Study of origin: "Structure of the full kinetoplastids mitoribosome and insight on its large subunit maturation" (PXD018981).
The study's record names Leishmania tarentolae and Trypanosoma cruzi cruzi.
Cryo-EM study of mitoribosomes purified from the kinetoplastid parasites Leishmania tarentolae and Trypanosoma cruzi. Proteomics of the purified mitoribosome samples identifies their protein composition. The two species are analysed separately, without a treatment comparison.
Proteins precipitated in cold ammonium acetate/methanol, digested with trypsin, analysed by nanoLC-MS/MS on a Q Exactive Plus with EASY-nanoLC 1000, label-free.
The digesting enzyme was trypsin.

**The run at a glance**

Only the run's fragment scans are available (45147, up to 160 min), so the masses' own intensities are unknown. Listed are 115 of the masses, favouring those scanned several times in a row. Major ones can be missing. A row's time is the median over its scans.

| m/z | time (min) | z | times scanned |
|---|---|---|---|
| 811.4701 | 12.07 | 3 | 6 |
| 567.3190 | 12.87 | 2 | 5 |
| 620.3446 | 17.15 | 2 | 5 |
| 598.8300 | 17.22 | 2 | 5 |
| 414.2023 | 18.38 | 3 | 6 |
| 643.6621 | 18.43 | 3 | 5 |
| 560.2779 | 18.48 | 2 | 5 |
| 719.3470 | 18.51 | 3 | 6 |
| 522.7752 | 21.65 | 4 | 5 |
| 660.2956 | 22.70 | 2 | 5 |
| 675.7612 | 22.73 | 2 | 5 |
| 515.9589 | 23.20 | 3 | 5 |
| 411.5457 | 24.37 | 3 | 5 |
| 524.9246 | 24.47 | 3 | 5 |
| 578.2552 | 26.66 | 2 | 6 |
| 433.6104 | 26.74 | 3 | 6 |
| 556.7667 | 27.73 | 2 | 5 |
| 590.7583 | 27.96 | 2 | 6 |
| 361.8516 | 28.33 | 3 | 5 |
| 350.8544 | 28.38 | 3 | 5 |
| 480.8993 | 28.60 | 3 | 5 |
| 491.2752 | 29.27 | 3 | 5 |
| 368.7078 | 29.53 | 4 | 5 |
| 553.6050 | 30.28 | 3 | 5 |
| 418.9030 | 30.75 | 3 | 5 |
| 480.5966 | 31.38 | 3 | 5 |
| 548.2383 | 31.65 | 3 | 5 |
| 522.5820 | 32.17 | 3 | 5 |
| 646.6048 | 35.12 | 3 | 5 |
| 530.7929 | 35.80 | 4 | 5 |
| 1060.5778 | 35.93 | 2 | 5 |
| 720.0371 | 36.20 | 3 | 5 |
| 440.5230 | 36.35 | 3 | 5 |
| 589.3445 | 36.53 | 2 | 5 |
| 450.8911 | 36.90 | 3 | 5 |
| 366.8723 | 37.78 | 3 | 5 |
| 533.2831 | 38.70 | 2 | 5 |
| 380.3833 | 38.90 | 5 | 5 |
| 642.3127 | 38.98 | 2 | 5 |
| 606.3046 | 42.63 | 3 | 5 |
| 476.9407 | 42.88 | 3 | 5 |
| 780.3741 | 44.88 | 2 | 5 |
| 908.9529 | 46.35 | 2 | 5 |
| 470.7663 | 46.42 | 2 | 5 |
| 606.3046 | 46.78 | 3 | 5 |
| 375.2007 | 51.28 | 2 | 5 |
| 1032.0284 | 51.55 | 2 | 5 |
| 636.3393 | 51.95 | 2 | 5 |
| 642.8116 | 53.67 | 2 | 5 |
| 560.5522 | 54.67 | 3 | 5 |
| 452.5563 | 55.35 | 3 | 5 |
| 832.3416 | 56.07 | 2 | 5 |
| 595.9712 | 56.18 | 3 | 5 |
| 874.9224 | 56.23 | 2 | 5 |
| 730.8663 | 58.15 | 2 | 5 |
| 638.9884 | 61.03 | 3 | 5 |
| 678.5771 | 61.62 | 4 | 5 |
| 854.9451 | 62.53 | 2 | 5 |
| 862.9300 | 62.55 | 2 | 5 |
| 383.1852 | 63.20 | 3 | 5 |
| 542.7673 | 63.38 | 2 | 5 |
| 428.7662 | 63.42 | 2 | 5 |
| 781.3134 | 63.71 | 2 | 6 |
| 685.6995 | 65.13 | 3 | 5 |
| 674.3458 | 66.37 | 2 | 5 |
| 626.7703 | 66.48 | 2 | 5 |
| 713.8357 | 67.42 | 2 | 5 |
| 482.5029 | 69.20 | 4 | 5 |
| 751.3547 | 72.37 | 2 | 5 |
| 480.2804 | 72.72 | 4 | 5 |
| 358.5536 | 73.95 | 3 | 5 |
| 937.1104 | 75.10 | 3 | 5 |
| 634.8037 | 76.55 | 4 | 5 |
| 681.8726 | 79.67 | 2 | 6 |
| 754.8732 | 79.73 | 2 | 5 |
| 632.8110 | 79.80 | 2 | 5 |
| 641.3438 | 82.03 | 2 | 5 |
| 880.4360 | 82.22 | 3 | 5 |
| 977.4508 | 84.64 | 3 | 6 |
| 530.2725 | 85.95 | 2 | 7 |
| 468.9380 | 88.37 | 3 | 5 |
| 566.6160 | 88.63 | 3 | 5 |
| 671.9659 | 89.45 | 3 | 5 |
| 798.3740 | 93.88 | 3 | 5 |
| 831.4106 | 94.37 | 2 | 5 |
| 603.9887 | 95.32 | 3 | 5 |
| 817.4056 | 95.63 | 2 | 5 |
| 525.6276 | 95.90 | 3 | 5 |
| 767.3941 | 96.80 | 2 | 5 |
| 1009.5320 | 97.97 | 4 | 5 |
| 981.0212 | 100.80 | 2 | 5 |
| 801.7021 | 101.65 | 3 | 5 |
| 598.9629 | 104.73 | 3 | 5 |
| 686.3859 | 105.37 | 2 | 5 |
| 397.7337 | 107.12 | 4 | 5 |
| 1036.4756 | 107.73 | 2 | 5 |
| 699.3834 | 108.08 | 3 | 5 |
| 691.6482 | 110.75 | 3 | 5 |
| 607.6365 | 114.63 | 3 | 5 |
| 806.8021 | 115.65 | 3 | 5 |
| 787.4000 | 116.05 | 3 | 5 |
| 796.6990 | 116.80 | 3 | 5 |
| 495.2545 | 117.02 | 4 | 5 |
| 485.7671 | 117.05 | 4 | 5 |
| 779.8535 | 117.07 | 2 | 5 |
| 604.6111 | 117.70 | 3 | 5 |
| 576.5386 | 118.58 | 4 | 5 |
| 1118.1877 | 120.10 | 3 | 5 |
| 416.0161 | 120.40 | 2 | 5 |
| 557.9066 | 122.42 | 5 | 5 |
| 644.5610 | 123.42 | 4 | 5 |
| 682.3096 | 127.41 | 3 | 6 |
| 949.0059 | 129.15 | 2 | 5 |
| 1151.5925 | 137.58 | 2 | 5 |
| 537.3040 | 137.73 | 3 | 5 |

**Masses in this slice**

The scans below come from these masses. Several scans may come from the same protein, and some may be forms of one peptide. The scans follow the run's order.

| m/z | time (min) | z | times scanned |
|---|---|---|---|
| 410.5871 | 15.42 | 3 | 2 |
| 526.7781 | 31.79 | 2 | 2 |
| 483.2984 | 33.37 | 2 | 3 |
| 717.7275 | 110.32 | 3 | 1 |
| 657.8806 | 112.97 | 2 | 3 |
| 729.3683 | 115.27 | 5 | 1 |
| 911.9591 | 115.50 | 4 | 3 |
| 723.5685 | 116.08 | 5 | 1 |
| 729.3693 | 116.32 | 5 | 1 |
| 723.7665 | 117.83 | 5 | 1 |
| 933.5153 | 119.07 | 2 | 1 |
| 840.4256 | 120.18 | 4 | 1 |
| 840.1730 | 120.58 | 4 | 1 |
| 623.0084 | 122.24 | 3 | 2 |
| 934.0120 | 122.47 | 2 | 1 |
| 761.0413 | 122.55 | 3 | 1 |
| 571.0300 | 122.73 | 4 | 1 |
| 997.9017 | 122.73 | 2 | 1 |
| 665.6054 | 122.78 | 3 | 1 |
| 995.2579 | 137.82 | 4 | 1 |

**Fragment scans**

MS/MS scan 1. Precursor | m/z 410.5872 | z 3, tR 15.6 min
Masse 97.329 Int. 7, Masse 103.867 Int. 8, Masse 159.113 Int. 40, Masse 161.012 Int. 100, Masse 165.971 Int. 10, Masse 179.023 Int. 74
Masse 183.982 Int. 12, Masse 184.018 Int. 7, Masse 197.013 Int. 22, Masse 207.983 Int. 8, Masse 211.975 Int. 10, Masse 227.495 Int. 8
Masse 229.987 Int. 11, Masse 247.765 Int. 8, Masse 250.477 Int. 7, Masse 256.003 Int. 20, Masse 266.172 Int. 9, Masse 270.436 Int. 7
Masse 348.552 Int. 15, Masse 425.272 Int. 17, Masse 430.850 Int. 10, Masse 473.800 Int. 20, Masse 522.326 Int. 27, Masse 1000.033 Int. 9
Assignment: SVPPHAKKPIR - tentative, 40%; alternatively SVPPHAKKPLR - tentative, 40%
Source protein: Large ribosomal subunit protein uL29m (ECC02_006586, A0A7J6Y124, Trypanosoma cruzi), if the peptide is right
Labelled peaks for the first candidate: 159.11 (a2); 522.33 (y9^2+); 473.80 (y8^2+); 425.27 (y7^2+); 348.55 (y9^3+)

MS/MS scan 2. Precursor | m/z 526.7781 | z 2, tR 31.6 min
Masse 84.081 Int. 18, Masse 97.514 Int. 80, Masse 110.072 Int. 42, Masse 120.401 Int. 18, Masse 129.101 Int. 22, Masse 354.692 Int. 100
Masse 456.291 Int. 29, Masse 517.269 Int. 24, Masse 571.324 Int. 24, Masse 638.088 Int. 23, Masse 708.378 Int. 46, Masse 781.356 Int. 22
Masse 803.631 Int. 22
Assignment: TSGVHDIAPR - fairly confident, 90%
Source protein: Large ribosomal subunit protein uL4m (Tc00.1047053504149.130, Q4DUP9, Trypanosoma cruzi)
Labelled peaks: 354.69 (y6^2+); 708.38 (y6); 110.07 (immonium H); 456.29 (y4); 571.32 (y5)

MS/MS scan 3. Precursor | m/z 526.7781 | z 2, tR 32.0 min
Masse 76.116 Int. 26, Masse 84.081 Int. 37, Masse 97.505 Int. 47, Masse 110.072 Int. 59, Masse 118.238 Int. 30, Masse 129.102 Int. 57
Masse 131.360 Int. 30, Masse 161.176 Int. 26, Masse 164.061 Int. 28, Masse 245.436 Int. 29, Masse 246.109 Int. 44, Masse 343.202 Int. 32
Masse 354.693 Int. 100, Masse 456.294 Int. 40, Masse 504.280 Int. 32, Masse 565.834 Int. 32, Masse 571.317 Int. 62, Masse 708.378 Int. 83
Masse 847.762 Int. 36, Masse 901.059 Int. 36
The same precursor as scan 2 and at about the same time. Recurring here: that scan's y4, y5, y6 and y6^2+.
Assignment: TSGVHDIAPR - confident, 99%
Source protein: Large ribosomal subunit protein uL4m (Tc00.1047053504149.130, Q4DUP9, Trypanosoma cruzi)
Labelled peaks: 354.69 (y6^2+); 708.38 (y6); 571.32 (y5); 110.07 (immonium H); 246.11 (b3); 456.29 (y4); 343.20 (y3)

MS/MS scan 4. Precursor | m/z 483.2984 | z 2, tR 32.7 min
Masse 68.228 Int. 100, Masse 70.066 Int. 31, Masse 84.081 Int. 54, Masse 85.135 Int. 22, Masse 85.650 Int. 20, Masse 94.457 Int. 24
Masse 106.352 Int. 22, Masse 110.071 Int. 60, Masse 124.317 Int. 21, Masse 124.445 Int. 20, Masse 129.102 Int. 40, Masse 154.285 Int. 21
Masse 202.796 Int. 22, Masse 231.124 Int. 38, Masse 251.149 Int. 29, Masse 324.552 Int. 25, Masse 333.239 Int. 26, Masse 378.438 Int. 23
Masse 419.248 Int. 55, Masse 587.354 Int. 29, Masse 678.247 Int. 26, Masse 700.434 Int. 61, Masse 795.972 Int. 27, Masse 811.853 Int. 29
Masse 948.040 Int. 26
Assignment: KHLAEIVR - fairly confident, 90%
Source protein: Large ribosomal subunit protein uL29m (ECC02_006586, A0A7J6Y124, Trypanosoma cruzi)
Labelled peaks: 700.43 (y6); 110.07 (immonium H); 419.25 (y7^2+); 84.08 (immonium K-NH3); 587.35 (y5)

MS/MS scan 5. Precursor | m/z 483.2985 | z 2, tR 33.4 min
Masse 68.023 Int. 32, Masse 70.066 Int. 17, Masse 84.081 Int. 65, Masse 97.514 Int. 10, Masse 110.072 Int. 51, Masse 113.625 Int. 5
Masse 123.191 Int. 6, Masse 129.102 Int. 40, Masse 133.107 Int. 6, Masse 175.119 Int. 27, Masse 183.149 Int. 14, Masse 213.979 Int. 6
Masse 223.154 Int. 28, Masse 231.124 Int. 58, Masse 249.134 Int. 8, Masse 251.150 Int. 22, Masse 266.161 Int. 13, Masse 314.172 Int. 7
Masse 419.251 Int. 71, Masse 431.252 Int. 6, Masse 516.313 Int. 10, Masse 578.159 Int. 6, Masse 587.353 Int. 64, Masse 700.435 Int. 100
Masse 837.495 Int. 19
The same precursor as scan 4. The peaks in common include scan 4's y5, y6 and y7^2+.
Assignment: KHLAEIVR - confident, 99%
Source protein: Large ribosomal subunit protein uL29m (ECC02_006586, A0A7J6Y124, Trypanosoma cruzi)
Labelled peaks: 700.44 (y6); 419.25 (y7^2+); 84.08 (immonium K-NH3); 587.35 (y5); 110.07 (immonium H); 223.15 (internal HL-CO); 175.12 (y1); 251.15 (internal HL); 837.50 (y7); 266.16 (b2); 516.31 (y4); 249.13 (b2-NH3); 314.17 (internal LAE)

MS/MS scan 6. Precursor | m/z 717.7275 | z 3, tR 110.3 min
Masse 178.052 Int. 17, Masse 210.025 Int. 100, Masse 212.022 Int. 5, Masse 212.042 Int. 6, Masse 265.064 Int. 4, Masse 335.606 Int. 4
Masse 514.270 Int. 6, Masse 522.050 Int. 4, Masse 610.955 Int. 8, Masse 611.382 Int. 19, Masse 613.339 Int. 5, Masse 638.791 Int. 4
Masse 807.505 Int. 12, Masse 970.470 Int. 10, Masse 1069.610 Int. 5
Assignment: ERIIVPVFNLNNEVTHTR - fairly confident, 90%
Source protein: Large ribosomal subunit protein uL4m (Tc00.1047053504149.130, Q4DUP9, Trypanosoma cruzi)
Labelled peaks: 611.38 (b5); 807.51 (b7); 970.47 (y8); 514.27 (y4); 613.34 (y5)

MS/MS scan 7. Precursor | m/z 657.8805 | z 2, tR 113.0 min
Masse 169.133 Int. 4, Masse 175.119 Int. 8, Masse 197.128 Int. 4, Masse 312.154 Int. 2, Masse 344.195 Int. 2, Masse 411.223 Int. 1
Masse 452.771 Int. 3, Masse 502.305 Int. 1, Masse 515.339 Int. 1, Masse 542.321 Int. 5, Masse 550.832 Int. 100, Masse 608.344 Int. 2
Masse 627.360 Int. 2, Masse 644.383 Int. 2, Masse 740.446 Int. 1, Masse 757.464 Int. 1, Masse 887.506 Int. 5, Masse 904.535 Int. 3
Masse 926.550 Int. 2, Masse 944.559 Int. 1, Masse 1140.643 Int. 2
Assignment: VDPVFLEALRR - confident, 99%
Source protein: Large ribosomal subunit protein uL29m (ECC02_006586, A0A7J6Y124, Trypanosoma cruzi)
Labelled peaks: 550.83 (y9^2+); 175.12 (y1); 542.32 (y9-NH3^2+); 887.51 (y7-NH3); 169.13 (internal PV-CO); 197.13 (internal PV); 904.54 (y7); 452.77 (y7^2+); 627.36 (y5-NH3); 312.15 (b3); 344.20 (internal PVF); 608.34 (y10^2+); 644.38 (y5); 1140.64 (b10); 740.45 (y6-NH3); 411.22 (b4); 502.31 (y8^2+); 757.46 (y6); 515.34 (y4)

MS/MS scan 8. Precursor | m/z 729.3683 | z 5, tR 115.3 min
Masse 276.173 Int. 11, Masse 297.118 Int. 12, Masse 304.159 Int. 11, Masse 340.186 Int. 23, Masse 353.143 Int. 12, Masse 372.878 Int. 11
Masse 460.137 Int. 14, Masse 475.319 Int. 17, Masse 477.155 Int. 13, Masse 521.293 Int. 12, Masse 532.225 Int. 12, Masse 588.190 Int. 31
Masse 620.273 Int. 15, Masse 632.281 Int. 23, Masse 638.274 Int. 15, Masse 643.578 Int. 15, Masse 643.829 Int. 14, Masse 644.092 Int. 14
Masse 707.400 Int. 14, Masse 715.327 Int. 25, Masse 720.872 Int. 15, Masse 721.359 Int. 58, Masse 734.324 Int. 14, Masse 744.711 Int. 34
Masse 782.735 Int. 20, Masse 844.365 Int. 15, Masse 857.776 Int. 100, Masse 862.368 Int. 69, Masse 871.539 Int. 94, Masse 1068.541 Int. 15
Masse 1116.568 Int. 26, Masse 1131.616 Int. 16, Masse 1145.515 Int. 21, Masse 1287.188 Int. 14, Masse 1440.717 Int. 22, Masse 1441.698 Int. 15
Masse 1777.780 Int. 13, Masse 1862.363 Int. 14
Assignment: SHPYFTEPLPELPHLNTTKPVVYTC(+57.02)GTMKER - fairly confident, 90%
Source protein: Large ribosomal subunit protein uL4m (Tc00.1047053504149.130, Q4DUP9, Trypanosoma cruzi)
Labelled peaks: 857.78 (y22^3+); 862.37 (b7); 721.36 (y6); 744.71 (y19^3+); 1116.57 (y19^2+); 715.33 (b6-H2O); 632.28 (b5); 340.19 (internal EPL); 1440.72 (y12); 1145.52 (y9); 844.37 (b7-H2O); 304.16 (y2)

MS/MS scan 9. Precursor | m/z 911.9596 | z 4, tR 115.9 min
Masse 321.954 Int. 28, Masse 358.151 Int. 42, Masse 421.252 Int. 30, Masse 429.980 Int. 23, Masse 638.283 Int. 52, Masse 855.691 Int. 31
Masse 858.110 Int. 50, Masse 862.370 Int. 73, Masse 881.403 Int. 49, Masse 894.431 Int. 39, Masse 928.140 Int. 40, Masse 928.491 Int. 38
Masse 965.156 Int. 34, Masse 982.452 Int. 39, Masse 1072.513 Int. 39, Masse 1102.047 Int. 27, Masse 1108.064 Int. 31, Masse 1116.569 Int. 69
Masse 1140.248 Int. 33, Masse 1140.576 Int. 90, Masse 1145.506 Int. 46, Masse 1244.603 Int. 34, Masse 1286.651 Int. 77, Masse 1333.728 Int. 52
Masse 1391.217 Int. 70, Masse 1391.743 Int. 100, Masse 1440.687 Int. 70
Assignment: SHPYFTEPLPELPHLNTTKPVVYTC(+57.02)GTMKER with an M+2 precursor - fairly confident, 90%
Source protein: Large ribosomal subunit protein uL4m (Tc00.1047053504149.130, Q4DUP9, Trypanosoma cruzi)
Labelled peaks: 1140.58 (y29^3+ iso1); 862.37 (b7); 1391.22 (y24^2+); 1440.69 (y12); 1116.57 (y19^2+); 638.28 (internal PYFTE); 881.40 (y7); 1145.51 (y9); 982.45 (y8); 1072.51 (b9); 1140.25 (y29^3+); 1108.06 (y19-NH3^2+); 1102.05 (b19^2+)

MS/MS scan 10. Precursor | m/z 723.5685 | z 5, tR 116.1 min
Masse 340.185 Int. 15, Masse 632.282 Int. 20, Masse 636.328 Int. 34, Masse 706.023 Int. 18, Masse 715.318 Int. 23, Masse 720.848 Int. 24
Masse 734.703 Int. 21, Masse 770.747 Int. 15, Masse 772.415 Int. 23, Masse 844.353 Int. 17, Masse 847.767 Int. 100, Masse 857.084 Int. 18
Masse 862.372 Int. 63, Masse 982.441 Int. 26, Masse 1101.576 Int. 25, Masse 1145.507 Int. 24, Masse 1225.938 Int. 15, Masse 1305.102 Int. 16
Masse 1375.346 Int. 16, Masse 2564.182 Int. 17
Assignment: SHPYFTEPLPELPHLNATKPVVYTC(+57.02)GTMKER with an M+1 precursor - fairly confident, 90%
Source protein: a variant or close relative of Large ribosomal subunit protein uL4m (Tc00.1047053504149.130, Q4DUP9, Trypanosoma cruzi)
Labelled peaks: 847.77 (y22^3+); 862.37 (b7); 982.44 (y8); 1101.58 (y19^2+); 1145.51 (y9); 720.85 (y12^2+); 772.42 (y20^3+); 715.32 (b6-H2O); 734.70 (y19^3+); 632.28 (b5); 844.35 (b7-H2O); 340.19 (internal EPL)

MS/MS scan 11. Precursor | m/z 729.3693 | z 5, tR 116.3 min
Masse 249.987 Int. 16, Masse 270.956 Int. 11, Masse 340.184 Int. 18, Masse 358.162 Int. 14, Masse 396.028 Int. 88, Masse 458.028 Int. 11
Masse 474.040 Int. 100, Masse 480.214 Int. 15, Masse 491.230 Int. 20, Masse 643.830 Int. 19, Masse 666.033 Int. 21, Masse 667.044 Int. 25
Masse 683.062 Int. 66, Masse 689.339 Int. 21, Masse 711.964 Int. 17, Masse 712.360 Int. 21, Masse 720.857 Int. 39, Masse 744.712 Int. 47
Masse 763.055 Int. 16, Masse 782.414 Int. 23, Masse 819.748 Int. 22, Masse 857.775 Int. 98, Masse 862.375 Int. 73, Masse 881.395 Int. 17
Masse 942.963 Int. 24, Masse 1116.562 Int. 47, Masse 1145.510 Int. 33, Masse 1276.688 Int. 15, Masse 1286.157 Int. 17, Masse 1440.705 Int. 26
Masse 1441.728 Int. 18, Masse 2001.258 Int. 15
The same precursor as scan 8. Recurring here: scan 8's b7, y9, y12, y19^2+, y19^3+ and y22^3+.
Assignment: SHPYFTEPLPELPHLNTTKPVVYTC(+57.02)GTMKER - fairly confident, 90%
Source protein: Large ribosomal subunit protein uL4m (Tc00.1047053504149.130, Q4DUP9, Trypanosoma cruzi)
Labelled peaks: 857.78 (y22^3+); 862.38 (b7); 744.71 (y19^3+); 1116.56 (y19^2+); 720.86 (y12^2+); 1145.51 (y9); 1440.71 (y12); 942.96 (y16^2+); 782.41 (y20^3+); 712.36 (y18^3+); 340.18 (internal EPL); 711.96 (y30^5+); 881.40 (y7); 1286.16 (y22^2+); 480.21 (b8^2+); 358.16 (b6-H2O^2+)

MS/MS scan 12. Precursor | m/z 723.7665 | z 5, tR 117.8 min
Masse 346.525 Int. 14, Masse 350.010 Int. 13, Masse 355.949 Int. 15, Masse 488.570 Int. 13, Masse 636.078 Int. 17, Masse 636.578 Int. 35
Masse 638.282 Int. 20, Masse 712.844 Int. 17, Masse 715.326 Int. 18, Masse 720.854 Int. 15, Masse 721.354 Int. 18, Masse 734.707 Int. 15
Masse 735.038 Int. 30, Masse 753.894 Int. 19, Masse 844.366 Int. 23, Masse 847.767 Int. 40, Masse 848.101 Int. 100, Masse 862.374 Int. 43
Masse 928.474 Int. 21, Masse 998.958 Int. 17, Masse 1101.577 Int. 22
Assignment: SHPYFTEPLPELPHLNATKPVVYTC(+57.02)GTMKER with an M+2 precursor - tentative, 60%
Source protein: a variant or close relative of Large ribosomal subunit protein uL4m (Tc00.1047053504149.130, Q4DUP9, Trypanosoma cruzi), if the peptide is right
Labelled peaks: 848.10 (y22^3+ iso1); 862.37 (b7); 847.77 (y22^3+); 735.04 (y19^3+ iso1); 844.37 (b7-H2O); 1101.58 (y19^2+); 638.28 (internal PYFTE); 721.35 (y6); 715.33 (b6-H2O); 720.85 (y12^2+); 734.71 (y19^3+)

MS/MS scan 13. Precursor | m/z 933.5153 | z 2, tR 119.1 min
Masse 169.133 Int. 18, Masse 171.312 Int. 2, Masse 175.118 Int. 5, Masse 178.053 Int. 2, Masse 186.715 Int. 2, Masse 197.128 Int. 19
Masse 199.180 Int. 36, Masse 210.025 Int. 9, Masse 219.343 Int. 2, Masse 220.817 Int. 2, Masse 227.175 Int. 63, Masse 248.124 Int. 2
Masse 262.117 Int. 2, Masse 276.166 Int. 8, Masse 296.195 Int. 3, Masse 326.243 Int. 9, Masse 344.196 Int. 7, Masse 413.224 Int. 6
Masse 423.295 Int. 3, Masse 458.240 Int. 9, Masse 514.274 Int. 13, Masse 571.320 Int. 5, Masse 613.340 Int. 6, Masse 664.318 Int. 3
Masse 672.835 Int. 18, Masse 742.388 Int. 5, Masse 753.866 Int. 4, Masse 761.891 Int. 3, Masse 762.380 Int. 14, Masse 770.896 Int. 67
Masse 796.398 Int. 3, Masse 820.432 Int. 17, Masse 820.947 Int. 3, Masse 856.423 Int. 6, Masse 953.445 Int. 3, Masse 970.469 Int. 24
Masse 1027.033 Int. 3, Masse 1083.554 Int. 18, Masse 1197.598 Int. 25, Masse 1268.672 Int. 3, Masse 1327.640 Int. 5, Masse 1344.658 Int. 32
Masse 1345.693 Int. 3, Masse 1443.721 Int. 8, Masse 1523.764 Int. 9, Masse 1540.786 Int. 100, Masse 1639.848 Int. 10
Compared with scan 6, the neutral mass is about 285.14 Da lighter. Recurring here: scan 6's y4, y5 and y8. Shifted by that mass: scan 6's b5 to 326.24 (b3 here).
Assignment: IIVPVFNLNNEVTHTR - confident, 99%
Source protein: Large ribosomal subunit protein uL4m (Tc00.1047053504149.130, Q4DUP9, Trypanosoma cruzi)
Labelled peaks: 1540.79 (y13); 770.90 (y13^2+); 227.18 (b2); 199.18 (a2); 1344.66 (y11); 1197.60 (y10); 970.47 (y8); 197.13 (internal VP); 1083.55 (y9); 169.13 (internal VP-CO); 672.84 (y11^2+); 820.43 (y14^2+); 762.38 (y13-NH3^2+); 514.27 (y4); 1639.85 (y14); 1523.76 (y13-NH3); 458.24 (internal PVFN); 326.24 (b3); 276.17 (y2); 1443.72 (y12); 344.20 (internal PVF); 413.22 (y3); 856.42 (y7); 613.34 (y5); 1327.64 (y11-NH3); 175.12 (y1); 571.32 (internal PVFNL); 742.39 (y6); 296.20 (internal VPV); 664.32 (y11-NH3^2+); 953.45 (y8-NH3); 761.89 (y13-H2O^2+); 423.30 (b4); 262.12 (internal FN)

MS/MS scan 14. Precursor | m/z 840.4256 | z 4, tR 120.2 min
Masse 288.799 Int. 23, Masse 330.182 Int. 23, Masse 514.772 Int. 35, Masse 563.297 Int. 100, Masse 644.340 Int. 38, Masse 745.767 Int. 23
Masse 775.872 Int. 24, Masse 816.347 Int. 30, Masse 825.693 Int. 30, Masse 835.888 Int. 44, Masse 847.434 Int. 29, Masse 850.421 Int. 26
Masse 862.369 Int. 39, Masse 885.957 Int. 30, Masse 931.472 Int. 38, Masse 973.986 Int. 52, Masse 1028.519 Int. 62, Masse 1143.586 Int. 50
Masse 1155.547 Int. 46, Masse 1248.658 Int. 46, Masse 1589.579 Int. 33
Assignment: SHPYFTEPLPELPHLNTTKPVVYTC(+57.02)GTMK with an M+1 precursor - tentative, 60%
Source protein: Large ribosomal subunit protein uL4m (Tc00.1047053504149.130, Q4DUP9, Trypanosoma cruzi), if the peptide is right
Labelled peaks: 973.99 (y17^2+); 1143.59 (y20^2+); 1155.55 (y10); 1248.66 (y22^2+); 862.37 (b7)

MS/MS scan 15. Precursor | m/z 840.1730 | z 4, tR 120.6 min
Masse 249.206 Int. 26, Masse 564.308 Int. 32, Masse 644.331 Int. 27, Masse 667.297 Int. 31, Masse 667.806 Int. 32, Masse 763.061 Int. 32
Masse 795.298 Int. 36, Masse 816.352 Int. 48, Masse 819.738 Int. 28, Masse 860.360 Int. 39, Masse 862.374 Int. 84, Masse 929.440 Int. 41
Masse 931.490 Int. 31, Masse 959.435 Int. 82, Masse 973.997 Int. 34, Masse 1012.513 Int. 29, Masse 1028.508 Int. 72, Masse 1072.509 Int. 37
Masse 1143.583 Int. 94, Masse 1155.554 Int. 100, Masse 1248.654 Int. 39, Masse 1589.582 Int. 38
Against scan 8, the neutral mass is about 285.14 Da lighter. Shared peaks include scan 8's b7. Shifted by that mass, divided by the ion's charge: that scan's y9 to 860.36 (y7 here), y12 to 1155.55 (y10 here), y19^2+ to 974.00 (y17^2+ here).
Assignment: SHPYFTEPLPELPHLNTTKPVVYTC(+57.02)GTMK - tentative, 60%
Source protein: Large ribosomal subunit protein uL4m (Tc00.1047053504149.130, Q4DUP9, Trypanosoma cruzi), if the peptide is right
Labelled peaks: 1155.55 (y10); 1143.58 (y20^2+); 862.37 (b7); 959.44 (b8); 860.36 (y7); 1248.65 (y22^2+); 1072.51 (b9); 974.00 (y17^2+)

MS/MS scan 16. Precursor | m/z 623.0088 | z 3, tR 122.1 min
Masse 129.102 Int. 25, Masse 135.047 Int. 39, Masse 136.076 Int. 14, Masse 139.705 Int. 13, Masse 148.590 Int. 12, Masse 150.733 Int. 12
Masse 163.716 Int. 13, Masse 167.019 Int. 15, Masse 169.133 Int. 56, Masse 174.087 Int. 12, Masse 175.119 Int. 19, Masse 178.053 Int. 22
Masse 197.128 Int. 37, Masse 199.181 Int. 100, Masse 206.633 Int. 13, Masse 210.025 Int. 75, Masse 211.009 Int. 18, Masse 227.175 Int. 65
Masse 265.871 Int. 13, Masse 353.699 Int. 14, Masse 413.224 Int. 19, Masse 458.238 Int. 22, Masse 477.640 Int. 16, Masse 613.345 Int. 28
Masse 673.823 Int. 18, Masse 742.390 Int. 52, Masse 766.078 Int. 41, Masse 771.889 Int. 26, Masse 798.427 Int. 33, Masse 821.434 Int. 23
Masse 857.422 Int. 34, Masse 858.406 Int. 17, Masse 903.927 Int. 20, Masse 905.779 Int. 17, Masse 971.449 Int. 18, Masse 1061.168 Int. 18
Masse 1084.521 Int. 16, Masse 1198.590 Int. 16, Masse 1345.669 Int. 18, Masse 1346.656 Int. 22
Relative to scan 13, the neutral mass is about 0.99 Da heavier. The peaks in common include scan 13's b2, y1, y3, y5 and y6. Moved by the same mass: that scan's y7 to 857.42, y8 to 971.45, y9 to 1084.52, y10 to 1198.59, y11 to 1345.67.
Assignment: IIVPVFNLNN(+0.98)EVTHTR - fairly confident, 95%
Source protein: Large ribosomal subunit protein uL4m (Tc00.1047053504149.130, Q4DUP9, Trypanosoma cruzi)
Labelled peaks: 199.18 (a2); 227.18 (b2); 742.39 (y6); 857.42 (y7); 613.35 (y5); 458.24 (internal PVFN); 413.22 (y3); 175.12 (y1); 1345.67 (y11); 971.45 (y8); 1084.52 (y9); 1198.59 (y10)

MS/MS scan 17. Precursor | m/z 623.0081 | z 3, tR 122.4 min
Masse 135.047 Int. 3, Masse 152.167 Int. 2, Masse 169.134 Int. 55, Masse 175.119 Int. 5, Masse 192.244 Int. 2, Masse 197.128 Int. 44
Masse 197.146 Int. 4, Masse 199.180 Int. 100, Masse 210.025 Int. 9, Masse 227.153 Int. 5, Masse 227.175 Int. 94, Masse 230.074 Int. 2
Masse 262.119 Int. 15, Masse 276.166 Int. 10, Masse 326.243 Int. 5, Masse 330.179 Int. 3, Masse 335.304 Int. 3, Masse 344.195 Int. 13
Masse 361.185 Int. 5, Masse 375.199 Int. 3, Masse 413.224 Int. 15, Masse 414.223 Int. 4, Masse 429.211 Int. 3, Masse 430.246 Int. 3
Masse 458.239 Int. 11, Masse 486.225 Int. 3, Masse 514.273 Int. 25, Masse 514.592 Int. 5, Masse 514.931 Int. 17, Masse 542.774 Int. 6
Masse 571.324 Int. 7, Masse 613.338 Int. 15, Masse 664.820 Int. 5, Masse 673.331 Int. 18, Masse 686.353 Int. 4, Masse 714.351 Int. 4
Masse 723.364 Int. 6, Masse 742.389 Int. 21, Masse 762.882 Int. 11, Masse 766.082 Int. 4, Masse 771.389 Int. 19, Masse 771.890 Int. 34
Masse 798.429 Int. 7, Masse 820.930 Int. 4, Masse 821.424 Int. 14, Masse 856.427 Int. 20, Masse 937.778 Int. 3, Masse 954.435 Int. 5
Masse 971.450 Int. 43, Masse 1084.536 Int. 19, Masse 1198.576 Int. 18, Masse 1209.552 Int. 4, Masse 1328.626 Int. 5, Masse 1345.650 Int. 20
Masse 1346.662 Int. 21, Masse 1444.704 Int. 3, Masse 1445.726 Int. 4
Same precursor as scan 16 and at about the same time. A modification may sit on another residue here, which would move the fragments between the two sites. Shared peaks include scan 16's y1, y3, y5, y6, y8, y9, y10 and y11.
Assignment: IIVPVFNLN(+0.98)NEVTHTR - leaning, 80%; alternatively IIVPVFNLNN(+0.98)EVTHTR - doubtful, 20%
Source protein: Large ribosomal subunit protein uL4m (Tc00.1047053504149.130, Q4DUP9, Trypanosoma cruzi)
Labelled peaks for the first candidate: 199.18 (a2); 227.18 (b2); 169.13 (internal VP-CO); 197.13 (internal VP); 971.45 (y8); 771.89 (y13^2+ iso1); 514.27 (y4); 742.39 (y6); 1346.66 (y11 iso1); 856.43 (y7); 1345.65 (y11); 1084.54 (y9); 771.39 (y13^2+); 1198.58 (y10); 673.33 (y11^2+); 413.22 (y3); 262.12 (internal FN); 613.34 (y5); 344.20 (internal PVF); 458.24 (internal PVFN); 762.88 (y13-NH3^2+); 276.17 (y2); 571.32 (internal PVFNL); 542.77 (y9^2+); 175.12 (y1); 954.44 (y8-NH3); 326.24 (b3); 514.59 (y13^3+); 361.19 (internal VFN); 664.82 (y11-NH3^2+); 1328.63 (y11-NH3); 820.93 (y14^2+); 714.35 (y12-NH3^2+); 686.35 (internal PVFNLN(+0.98)); 375.20 (internal FNL); 486.23 (y8^2+); 1444.70 (y12)

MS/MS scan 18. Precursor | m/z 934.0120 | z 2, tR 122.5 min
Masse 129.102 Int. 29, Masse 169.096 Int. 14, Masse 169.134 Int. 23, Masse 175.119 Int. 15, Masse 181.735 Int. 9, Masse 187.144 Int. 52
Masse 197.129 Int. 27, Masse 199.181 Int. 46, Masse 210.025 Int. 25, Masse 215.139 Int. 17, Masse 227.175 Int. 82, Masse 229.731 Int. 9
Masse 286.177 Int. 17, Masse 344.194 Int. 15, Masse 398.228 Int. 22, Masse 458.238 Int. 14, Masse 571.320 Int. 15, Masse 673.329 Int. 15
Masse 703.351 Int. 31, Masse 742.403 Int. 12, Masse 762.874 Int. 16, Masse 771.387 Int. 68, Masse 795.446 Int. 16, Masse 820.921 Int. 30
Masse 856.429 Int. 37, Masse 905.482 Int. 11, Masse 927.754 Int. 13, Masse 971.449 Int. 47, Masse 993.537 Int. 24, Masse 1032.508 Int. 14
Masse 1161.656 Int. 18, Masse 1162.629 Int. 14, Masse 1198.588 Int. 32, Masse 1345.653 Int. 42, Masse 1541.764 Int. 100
The same neutral mass as scan 16, at another charge and at about the same time. A modification may sit on another residue here, which would move the fragments between the two sites. Shared peaks include that scan's b2, y1, y8, y10 and y11.
Assignment: IIVPVFNLN(+0.98)NEVTHTR - fairly confident, 90%
Source protein: Large ribosomal subunit protein uL4m (Tc00.1047053504149.130, Q4DUP9, Trypanosoma cruzi)
Labelled peaks: 1541.76 (y13); 227.18 (b2); 771.39 (y13^2+); 971.45 (y8); 199.18 (a2); 1345.65 (y11); 856.43 (y7); 1198.59 (y10); 820.92 (y14^2+); 197.13 (internal VP); 169.13 (internal VP-CO); 762.87 (y13-NH3^2+); 175.12 (y1); 571.32 (internal PVFNL); 344.19 (internal PVF); 673.33 (y11^2+); 458.24 (internal PVFN)

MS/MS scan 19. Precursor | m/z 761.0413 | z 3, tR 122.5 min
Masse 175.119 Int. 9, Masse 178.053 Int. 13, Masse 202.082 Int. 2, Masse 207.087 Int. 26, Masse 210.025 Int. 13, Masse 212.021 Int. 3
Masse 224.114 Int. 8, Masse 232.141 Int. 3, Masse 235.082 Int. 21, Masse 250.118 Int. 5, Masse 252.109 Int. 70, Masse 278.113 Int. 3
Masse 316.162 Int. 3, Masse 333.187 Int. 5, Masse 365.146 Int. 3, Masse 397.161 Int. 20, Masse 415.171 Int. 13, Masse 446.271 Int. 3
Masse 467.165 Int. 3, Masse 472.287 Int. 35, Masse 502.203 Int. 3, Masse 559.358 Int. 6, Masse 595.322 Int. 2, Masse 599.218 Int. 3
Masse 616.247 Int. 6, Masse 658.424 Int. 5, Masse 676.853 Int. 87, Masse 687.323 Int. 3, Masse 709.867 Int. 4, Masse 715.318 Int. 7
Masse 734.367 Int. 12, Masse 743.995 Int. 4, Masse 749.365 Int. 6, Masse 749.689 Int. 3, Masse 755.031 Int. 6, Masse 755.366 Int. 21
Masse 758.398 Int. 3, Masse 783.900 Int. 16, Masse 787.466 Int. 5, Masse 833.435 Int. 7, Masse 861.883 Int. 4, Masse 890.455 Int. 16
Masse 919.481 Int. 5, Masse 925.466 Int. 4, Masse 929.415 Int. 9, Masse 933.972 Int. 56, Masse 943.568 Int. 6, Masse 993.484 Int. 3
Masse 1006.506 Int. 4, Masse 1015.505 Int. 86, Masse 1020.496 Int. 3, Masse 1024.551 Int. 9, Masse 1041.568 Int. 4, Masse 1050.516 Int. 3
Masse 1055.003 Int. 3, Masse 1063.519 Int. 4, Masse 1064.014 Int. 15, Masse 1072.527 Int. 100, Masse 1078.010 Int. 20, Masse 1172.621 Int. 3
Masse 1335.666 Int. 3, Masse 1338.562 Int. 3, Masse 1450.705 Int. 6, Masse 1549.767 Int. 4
Assignment: HNYSNVVDYMDREVLLTGR - confident, 99%
Source protein: Large ribosomal subunit protein uL29m (ECC02_006586, A0A7J6Y124, Trypanosoma cruzi)
Labelled peaks: 1072.53 (y18^2+); 676.85 (y11^2+); 1015.51 (y17^2+); 252.11 (b2); 933.97 (y16^2+); 472.29 (y8^2+); 235.08 (b2-NH3); 755.37 (prec-NH3^3+); 397.16 (b3-H2O); 783.90 (y13^2+); 890.46 (y15^2+); 1064.01 (y18-NH3^2+); 415.17 (b3); 734.37 (y12^2+); 175.12 (y1); 929.42 (b8); 224.11 (a2); 833.44 (y14^2+); 715.32 (b6); 559.36 (y5); 943.57 (y8); 616.25 (b5); 755.03 (prec-H2O^3+); 1450.71 (y12-NH3); 658.42 (y6); 250.12 (internal NY-CO); 787.47 (y7); 333.19 (y3); 1041.57 (y9-NH3); 1063.52 (y18-H2O^2+); 925.47 (y16-NH3^2+); 861.88 (b14^2+); 1006.51 (y17-H2O^2+); 1549.77 (y13-NH3); 316.16 (y3-NH3); 446.27 (y4); 599.22 (b5-NH3); 502.20 (b4); 278.11 (internal NY); 232.14 (y2); 365.15 (internal NYS); 687.32 (a6); 1335.67 (y11-NH3); 202.08 (internal SN); 595.32 (y10^2+)

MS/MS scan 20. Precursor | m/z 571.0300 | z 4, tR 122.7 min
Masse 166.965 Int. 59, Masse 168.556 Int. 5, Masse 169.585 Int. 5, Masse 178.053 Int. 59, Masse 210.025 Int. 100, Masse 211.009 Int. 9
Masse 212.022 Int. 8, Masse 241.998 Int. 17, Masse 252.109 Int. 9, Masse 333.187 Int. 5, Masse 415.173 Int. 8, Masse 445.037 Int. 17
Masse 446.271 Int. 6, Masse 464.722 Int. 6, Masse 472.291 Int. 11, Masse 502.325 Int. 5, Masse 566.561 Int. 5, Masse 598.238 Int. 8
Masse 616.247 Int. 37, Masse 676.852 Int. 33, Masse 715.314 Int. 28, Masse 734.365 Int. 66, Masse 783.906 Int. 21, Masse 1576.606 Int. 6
The same neutral mass as scan 19, at another charge and at about the same time. Shared peaks include scan 19's b5, b6, y3, y4, y8^2+, y11^2+, y12^2+ and y13^2+.
Assignment: HNYSNVVDYMDREVLLTGR - confident, 99%
Source protein: Large ribosomal subunit protein uL29m (ECC02_006586, A0A7J6Y124, Trypanosoma cruzi)
Labelled peaks: 734.37 (y12^2+); 616.25 (b5); 676.85 (y11^2+); 715.31 (b6); 783.91 (y13^2+); 472.29 (y8^2+); 252.11 (b2); 598.24 (b5-H2O); 415.17 (b3); 446.27 (y4); 333.19 (y3)

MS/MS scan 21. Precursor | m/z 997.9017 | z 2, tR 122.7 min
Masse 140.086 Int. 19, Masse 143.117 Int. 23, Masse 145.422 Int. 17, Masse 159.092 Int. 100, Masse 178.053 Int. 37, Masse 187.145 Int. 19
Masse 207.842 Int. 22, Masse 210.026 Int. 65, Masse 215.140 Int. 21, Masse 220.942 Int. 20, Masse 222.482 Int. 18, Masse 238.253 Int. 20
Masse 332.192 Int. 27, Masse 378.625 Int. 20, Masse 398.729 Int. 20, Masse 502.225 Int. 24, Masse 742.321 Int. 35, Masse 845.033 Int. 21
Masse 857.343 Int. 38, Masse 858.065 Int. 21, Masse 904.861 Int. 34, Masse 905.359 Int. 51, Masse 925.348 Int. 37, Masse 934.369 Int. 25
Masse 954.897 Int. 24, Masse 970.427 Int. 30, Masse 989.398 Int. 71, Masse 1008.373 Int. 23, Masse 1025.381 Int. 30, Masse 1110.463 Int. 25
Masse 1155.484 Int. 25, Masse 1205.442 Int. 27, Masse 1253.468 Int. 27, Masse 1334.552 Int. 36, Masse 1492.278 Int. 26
Assignment: SVWEC(+57.02)PIDIDYSC(+57.02)GGAK plus a calcium ion in place of two protons (+37.947 Da), site not determined - tentative, 40%
Source protein: Large ribosomal subunit protein uL29m (ECC02_006586, A0A7J6Y124, Trypanosoma cruzi), if the peptide is right
Labelled peaks: 159.09 (immonium W); 989.40 (prec-NH3^2+); 905.36 (y15^2+ iso1); 857.34 (y8); 742.32 (y7); 904.86 (y15^2+); 970.43 (y9); 1025.38 (b8); 332.19 (y4); 1253.47 (b10); 502.23 (b4)

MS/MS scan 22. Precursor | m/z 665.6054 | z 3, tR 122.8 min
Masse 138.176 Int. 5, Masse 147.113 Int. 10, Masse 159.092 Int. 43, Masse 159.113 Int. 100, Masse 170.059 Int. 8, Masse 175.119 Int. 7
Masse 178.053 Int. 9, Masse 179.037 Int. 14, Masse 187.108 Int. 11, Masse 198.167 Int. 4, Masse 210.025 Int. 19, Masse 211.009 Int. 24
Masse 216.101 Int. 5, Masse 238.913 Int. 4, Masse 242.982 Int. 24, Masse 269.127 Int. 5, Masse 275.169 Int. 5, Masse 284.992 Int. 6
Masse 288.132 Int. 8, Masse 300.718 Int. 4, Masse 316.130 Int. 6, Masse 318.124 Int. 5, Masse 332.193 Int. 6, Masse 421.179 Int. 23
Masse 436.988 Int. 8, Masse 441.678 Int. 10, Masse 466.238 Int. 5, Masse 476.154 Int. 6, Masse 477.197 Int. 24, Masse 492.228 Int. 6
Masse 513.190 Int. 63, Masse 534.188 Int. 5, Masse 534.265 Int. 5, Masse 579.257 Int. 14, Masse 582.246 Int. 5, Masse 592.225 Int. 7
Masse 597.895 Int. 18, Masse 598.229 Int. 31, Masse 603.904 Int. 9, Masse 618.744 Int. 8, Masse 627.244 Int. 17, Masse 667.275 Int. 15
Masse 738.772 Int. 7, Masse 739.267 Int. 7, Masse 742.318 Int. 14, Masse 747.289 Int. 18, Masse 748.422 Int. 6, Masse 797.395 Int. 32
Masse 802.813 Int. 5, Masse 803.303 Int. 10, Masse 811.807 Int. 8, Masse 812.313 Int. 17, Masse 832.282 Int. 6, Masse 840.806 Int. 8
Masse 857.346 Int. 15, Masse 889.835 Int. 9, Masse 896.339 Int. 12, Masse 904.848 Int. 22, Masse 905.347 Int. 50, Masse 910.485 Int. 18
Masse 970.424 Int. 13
Assignment: SVWEC(+57.02)PIDIDYSC(+57.02)GGAK with a potassium ion in place of a proton (+37.956 Da) (unlocalised) - fairly confident, 90%
Source protein: Large ribosomal subunit protein uL29m (ECC02_006586, A0A7J6Y124, Trypanosoma cruzi)
Labelled peaks: 159.11 (a2); 159.09 (immonium W); 477.20 (y9-NH3^2+); 904.85 (y15^2+); 747.29 (y13^2+); 857.35 (y8); 667.28 (y12^2+); 742.32 (y7); 579.26 (y6); 970.42 (y9); 896.34 (y15-NH3^2+); 187.11 (b2); 803.30 (y14-NH3^2+); 147.11 (y1); 618.74 (y11^2+); 811.81 (y14^2+); 288.13 (internal WE-CO); 738.77 (y13-NH3^2+); 332.19 (y4); 492.23 (y5); 316.13 (internal WE); 275.17 (y3); 802.81 (y14-H2O^2+)

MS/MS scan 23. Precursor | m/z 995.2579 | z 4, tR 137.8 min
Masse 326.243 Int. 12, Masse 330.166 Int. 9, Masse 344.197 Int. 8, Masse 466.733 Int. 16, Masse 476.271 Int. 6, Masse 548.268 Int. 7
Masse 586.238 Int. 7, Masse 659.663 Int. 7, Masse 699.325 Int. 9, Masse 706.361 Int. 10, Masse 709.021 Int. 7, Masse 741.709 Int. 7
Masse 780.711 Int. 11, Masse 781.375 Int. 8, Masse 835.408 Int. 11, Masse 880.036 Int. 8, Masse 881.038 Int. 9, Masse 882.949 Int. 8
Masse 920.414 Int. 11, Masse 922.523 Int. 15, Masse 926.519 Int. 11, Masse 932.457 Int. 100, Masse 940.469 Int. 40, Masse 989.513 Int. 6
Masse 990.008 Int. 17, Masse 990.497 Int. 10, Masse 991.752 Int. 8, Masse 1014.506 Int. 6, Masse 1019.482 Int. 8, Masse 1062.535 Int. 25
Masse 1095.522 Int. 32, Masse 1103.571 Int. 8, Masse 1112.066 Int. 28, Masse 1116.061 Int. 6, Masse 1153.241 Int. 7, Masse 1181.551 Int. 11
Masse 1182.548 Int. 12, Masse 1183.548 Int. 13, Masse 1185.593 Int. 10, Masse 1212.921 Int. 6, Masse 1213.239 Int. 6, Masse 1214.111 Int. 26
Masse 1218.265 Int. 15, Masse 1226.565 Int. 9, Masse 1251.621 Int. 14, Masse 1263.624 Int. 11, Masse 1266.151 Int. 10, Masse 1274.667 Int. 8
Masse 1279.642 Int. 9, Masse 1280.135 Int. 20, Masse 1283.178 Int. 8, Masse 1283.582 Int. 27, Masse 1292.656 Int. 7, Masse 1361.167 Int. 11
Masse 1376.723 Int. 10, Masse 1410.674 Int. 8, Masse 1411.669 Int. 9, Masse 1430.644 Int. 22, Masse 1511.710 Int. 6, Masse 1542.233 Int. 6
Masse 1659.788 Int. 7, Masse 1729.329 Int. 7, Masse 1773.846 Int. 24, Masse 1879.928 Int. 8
Assignment: IIVPVFNLNNEVTHTRELDPFVFGMYPETEELSK - fairly confident, 90%
Source protein: Large ribosomal subunit protein uL4m (Tc00.1047053504149.130, Q4DUP9, Trypanosoma cruzi)
Labelled peaks: 932.46 (y8); 1095.52 (y9); 1283.58 (y11); 1773.85 (y15); 1430.64 (y12); 466.73 (y8^2+); 1218.27 (y31^3+); 326.24 (b3); 835.41 (y7); 706.36 (y6); 1266.15 (b22-NH3^2+); 1376.72 (b24^2+); 1226.57 (y10); 330.17 (internal EVT); 1274.67 (b22^2+); 344.20 (internal PVF); 586.24 (internal PETEE); 548.27 (y9^2+); 1511.71 (y13-H2O); 476.27 (y4)

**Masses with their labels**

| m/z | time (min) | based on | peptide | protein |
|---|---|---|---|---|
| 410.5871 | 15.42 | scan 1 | SVPPHAKKPIR (only a guess) | Large ribosomal subunit protein uL29m (A0A7J6Y124), if the peptide is right |
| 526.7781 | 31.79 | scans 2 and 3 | TSGVHDIAPR | Large ribosomal subunit protein uL4m (Q4DUP9) |
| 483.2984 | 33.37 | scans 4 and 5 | KHLAEIVR | Large ribosomal subunit protein uL29m (A0A7J6Y124) |
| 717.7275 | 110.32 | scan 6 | ERIIVPVFNLNNEVTHTR | Large ribosomal subunit protein uL4m (Q4DUP9) |
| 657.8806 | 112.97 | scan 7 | VDPVFLEALRR | Large ribosomal subunit protein uL29m (A0A7J6Y124) |
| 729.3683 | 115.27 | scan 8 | SHPYFTEPLPELPHLNTTKPVVYTC(+57.02)GTMKER | Large ribosomal subunit protein uL4m (Q4DUP9) |
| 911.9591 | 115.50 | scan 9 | SHPYFTEPLPELPHLNTTKPVVYTC(+57.02)GTMKER with an M+2 precursor | Large ribosomal subunit protein uL4m (Q4DUP9) |
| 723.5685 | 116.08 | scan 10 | SHPYFTEPLPELPHLNATKPVVYTC(+57.02)GTMKER with an M+1 precursor | a variant or close relative of Large ribosomal subunit protein uL4m (Q4DUP9) |
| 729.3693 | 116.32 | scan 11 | SHPYFTEPLPELPHLNTTKPVVYTC(+57.02)GTMKER | Large ribosomal subunit protein uL4m (Q4DUP9) |
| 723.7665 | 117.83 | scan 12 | SHPYFTEPLPELPHLNATKPVVYTC(+57.02)GTMKER with an M+2 precursor (uncertain) | a variant or close relative of Large ribosomal subunit protein uL4m (Q4DUP9), if the peptide is right |
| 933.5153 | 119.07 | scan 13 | IIVPVFNLNNEVTHTR | Large ribosomal subunit protein uL4m (Q4DUP9) |
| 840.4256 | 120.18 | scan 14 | SHPYFTEPLPELPHLNTTKPVVYTC(+57.02)GTMK with an M+1 precursor (uncertain) | Large ribosomal subunit protein uL4m (Q4DUP9), if the peptide is right |
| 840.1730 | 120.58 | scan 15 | SHPYFTEPLPELPHLNTTKPVVYTC(+57.02)GTMK (uncertain) | Large ribosomal subunit protein uL4m (Q4DUP9), if the peptide is right |
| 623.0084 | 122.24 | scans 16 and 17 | IIVPVFNLNN(+0.98)EVTHTR | Large ribosomal subunit protein uL4m (Q4DUP9) |
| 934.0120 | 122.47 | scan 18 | IIVPVFNLN(+0.98)NEVTHTR | Large ribosomal subunit protein uL4m (Q4DUP9) |
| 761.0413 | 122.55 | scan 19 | HNYSNVVDYMDREVLLTGR | Large ribosomal subunit protein uL29m (A0A7J6Y124) |
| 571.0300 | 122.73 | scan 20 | HNYSNVVDYMDREVLLTGR | Large ribosomal subunit protein uL29m (A0A7J6Y124) |
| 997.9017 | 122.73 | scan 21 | SVWEC(+57.02)PIDIDYSC(+57.02)GGAK with a calcium ion in place of two protons (+37.947 Da) (unlocalised) (only a guess) | Large ribosomal subunit protein uL29m (A0A7J6Y124), if the peptide is right |
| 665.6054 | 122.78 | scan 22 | SVWEC(+57.02)PIDIDYSC(+57.02)GGAK with a potassium ion in place of a proton (+37.956 Da); the site is not settled | Large ribosomal subunit protein uL29m (A0A7J6Y124) |
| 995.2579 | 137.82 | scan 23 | IIVPVFNLNNEVTHTRELDPFVFGMYPETEELSK | Large ribosomal subunit protein uL4m (Q4DUP9) |

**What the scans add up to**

- Scans 2, 3, 6, 8, 9, 10, 11, 13, 16, 17, 18 and 23: 6 peptides of Large ribosomal subunit protein uL4m (Tc00.1047053504149.130, Q4DUP9, Trypanosoma cruzi) or of its close relatives. Scans 12, 14 and 15 may belong here too.
- Scans 4, 5, 7, 19, 20 and 22: 4 peptides of Large ribosomal subunit protein uL29m (ECC02_006586, A0A7J6Y124, Trypanosoma cruzi). These scans cover residues 457-467 and 494-537 of its 562 residues. Scans 1 and 21 may belong here too.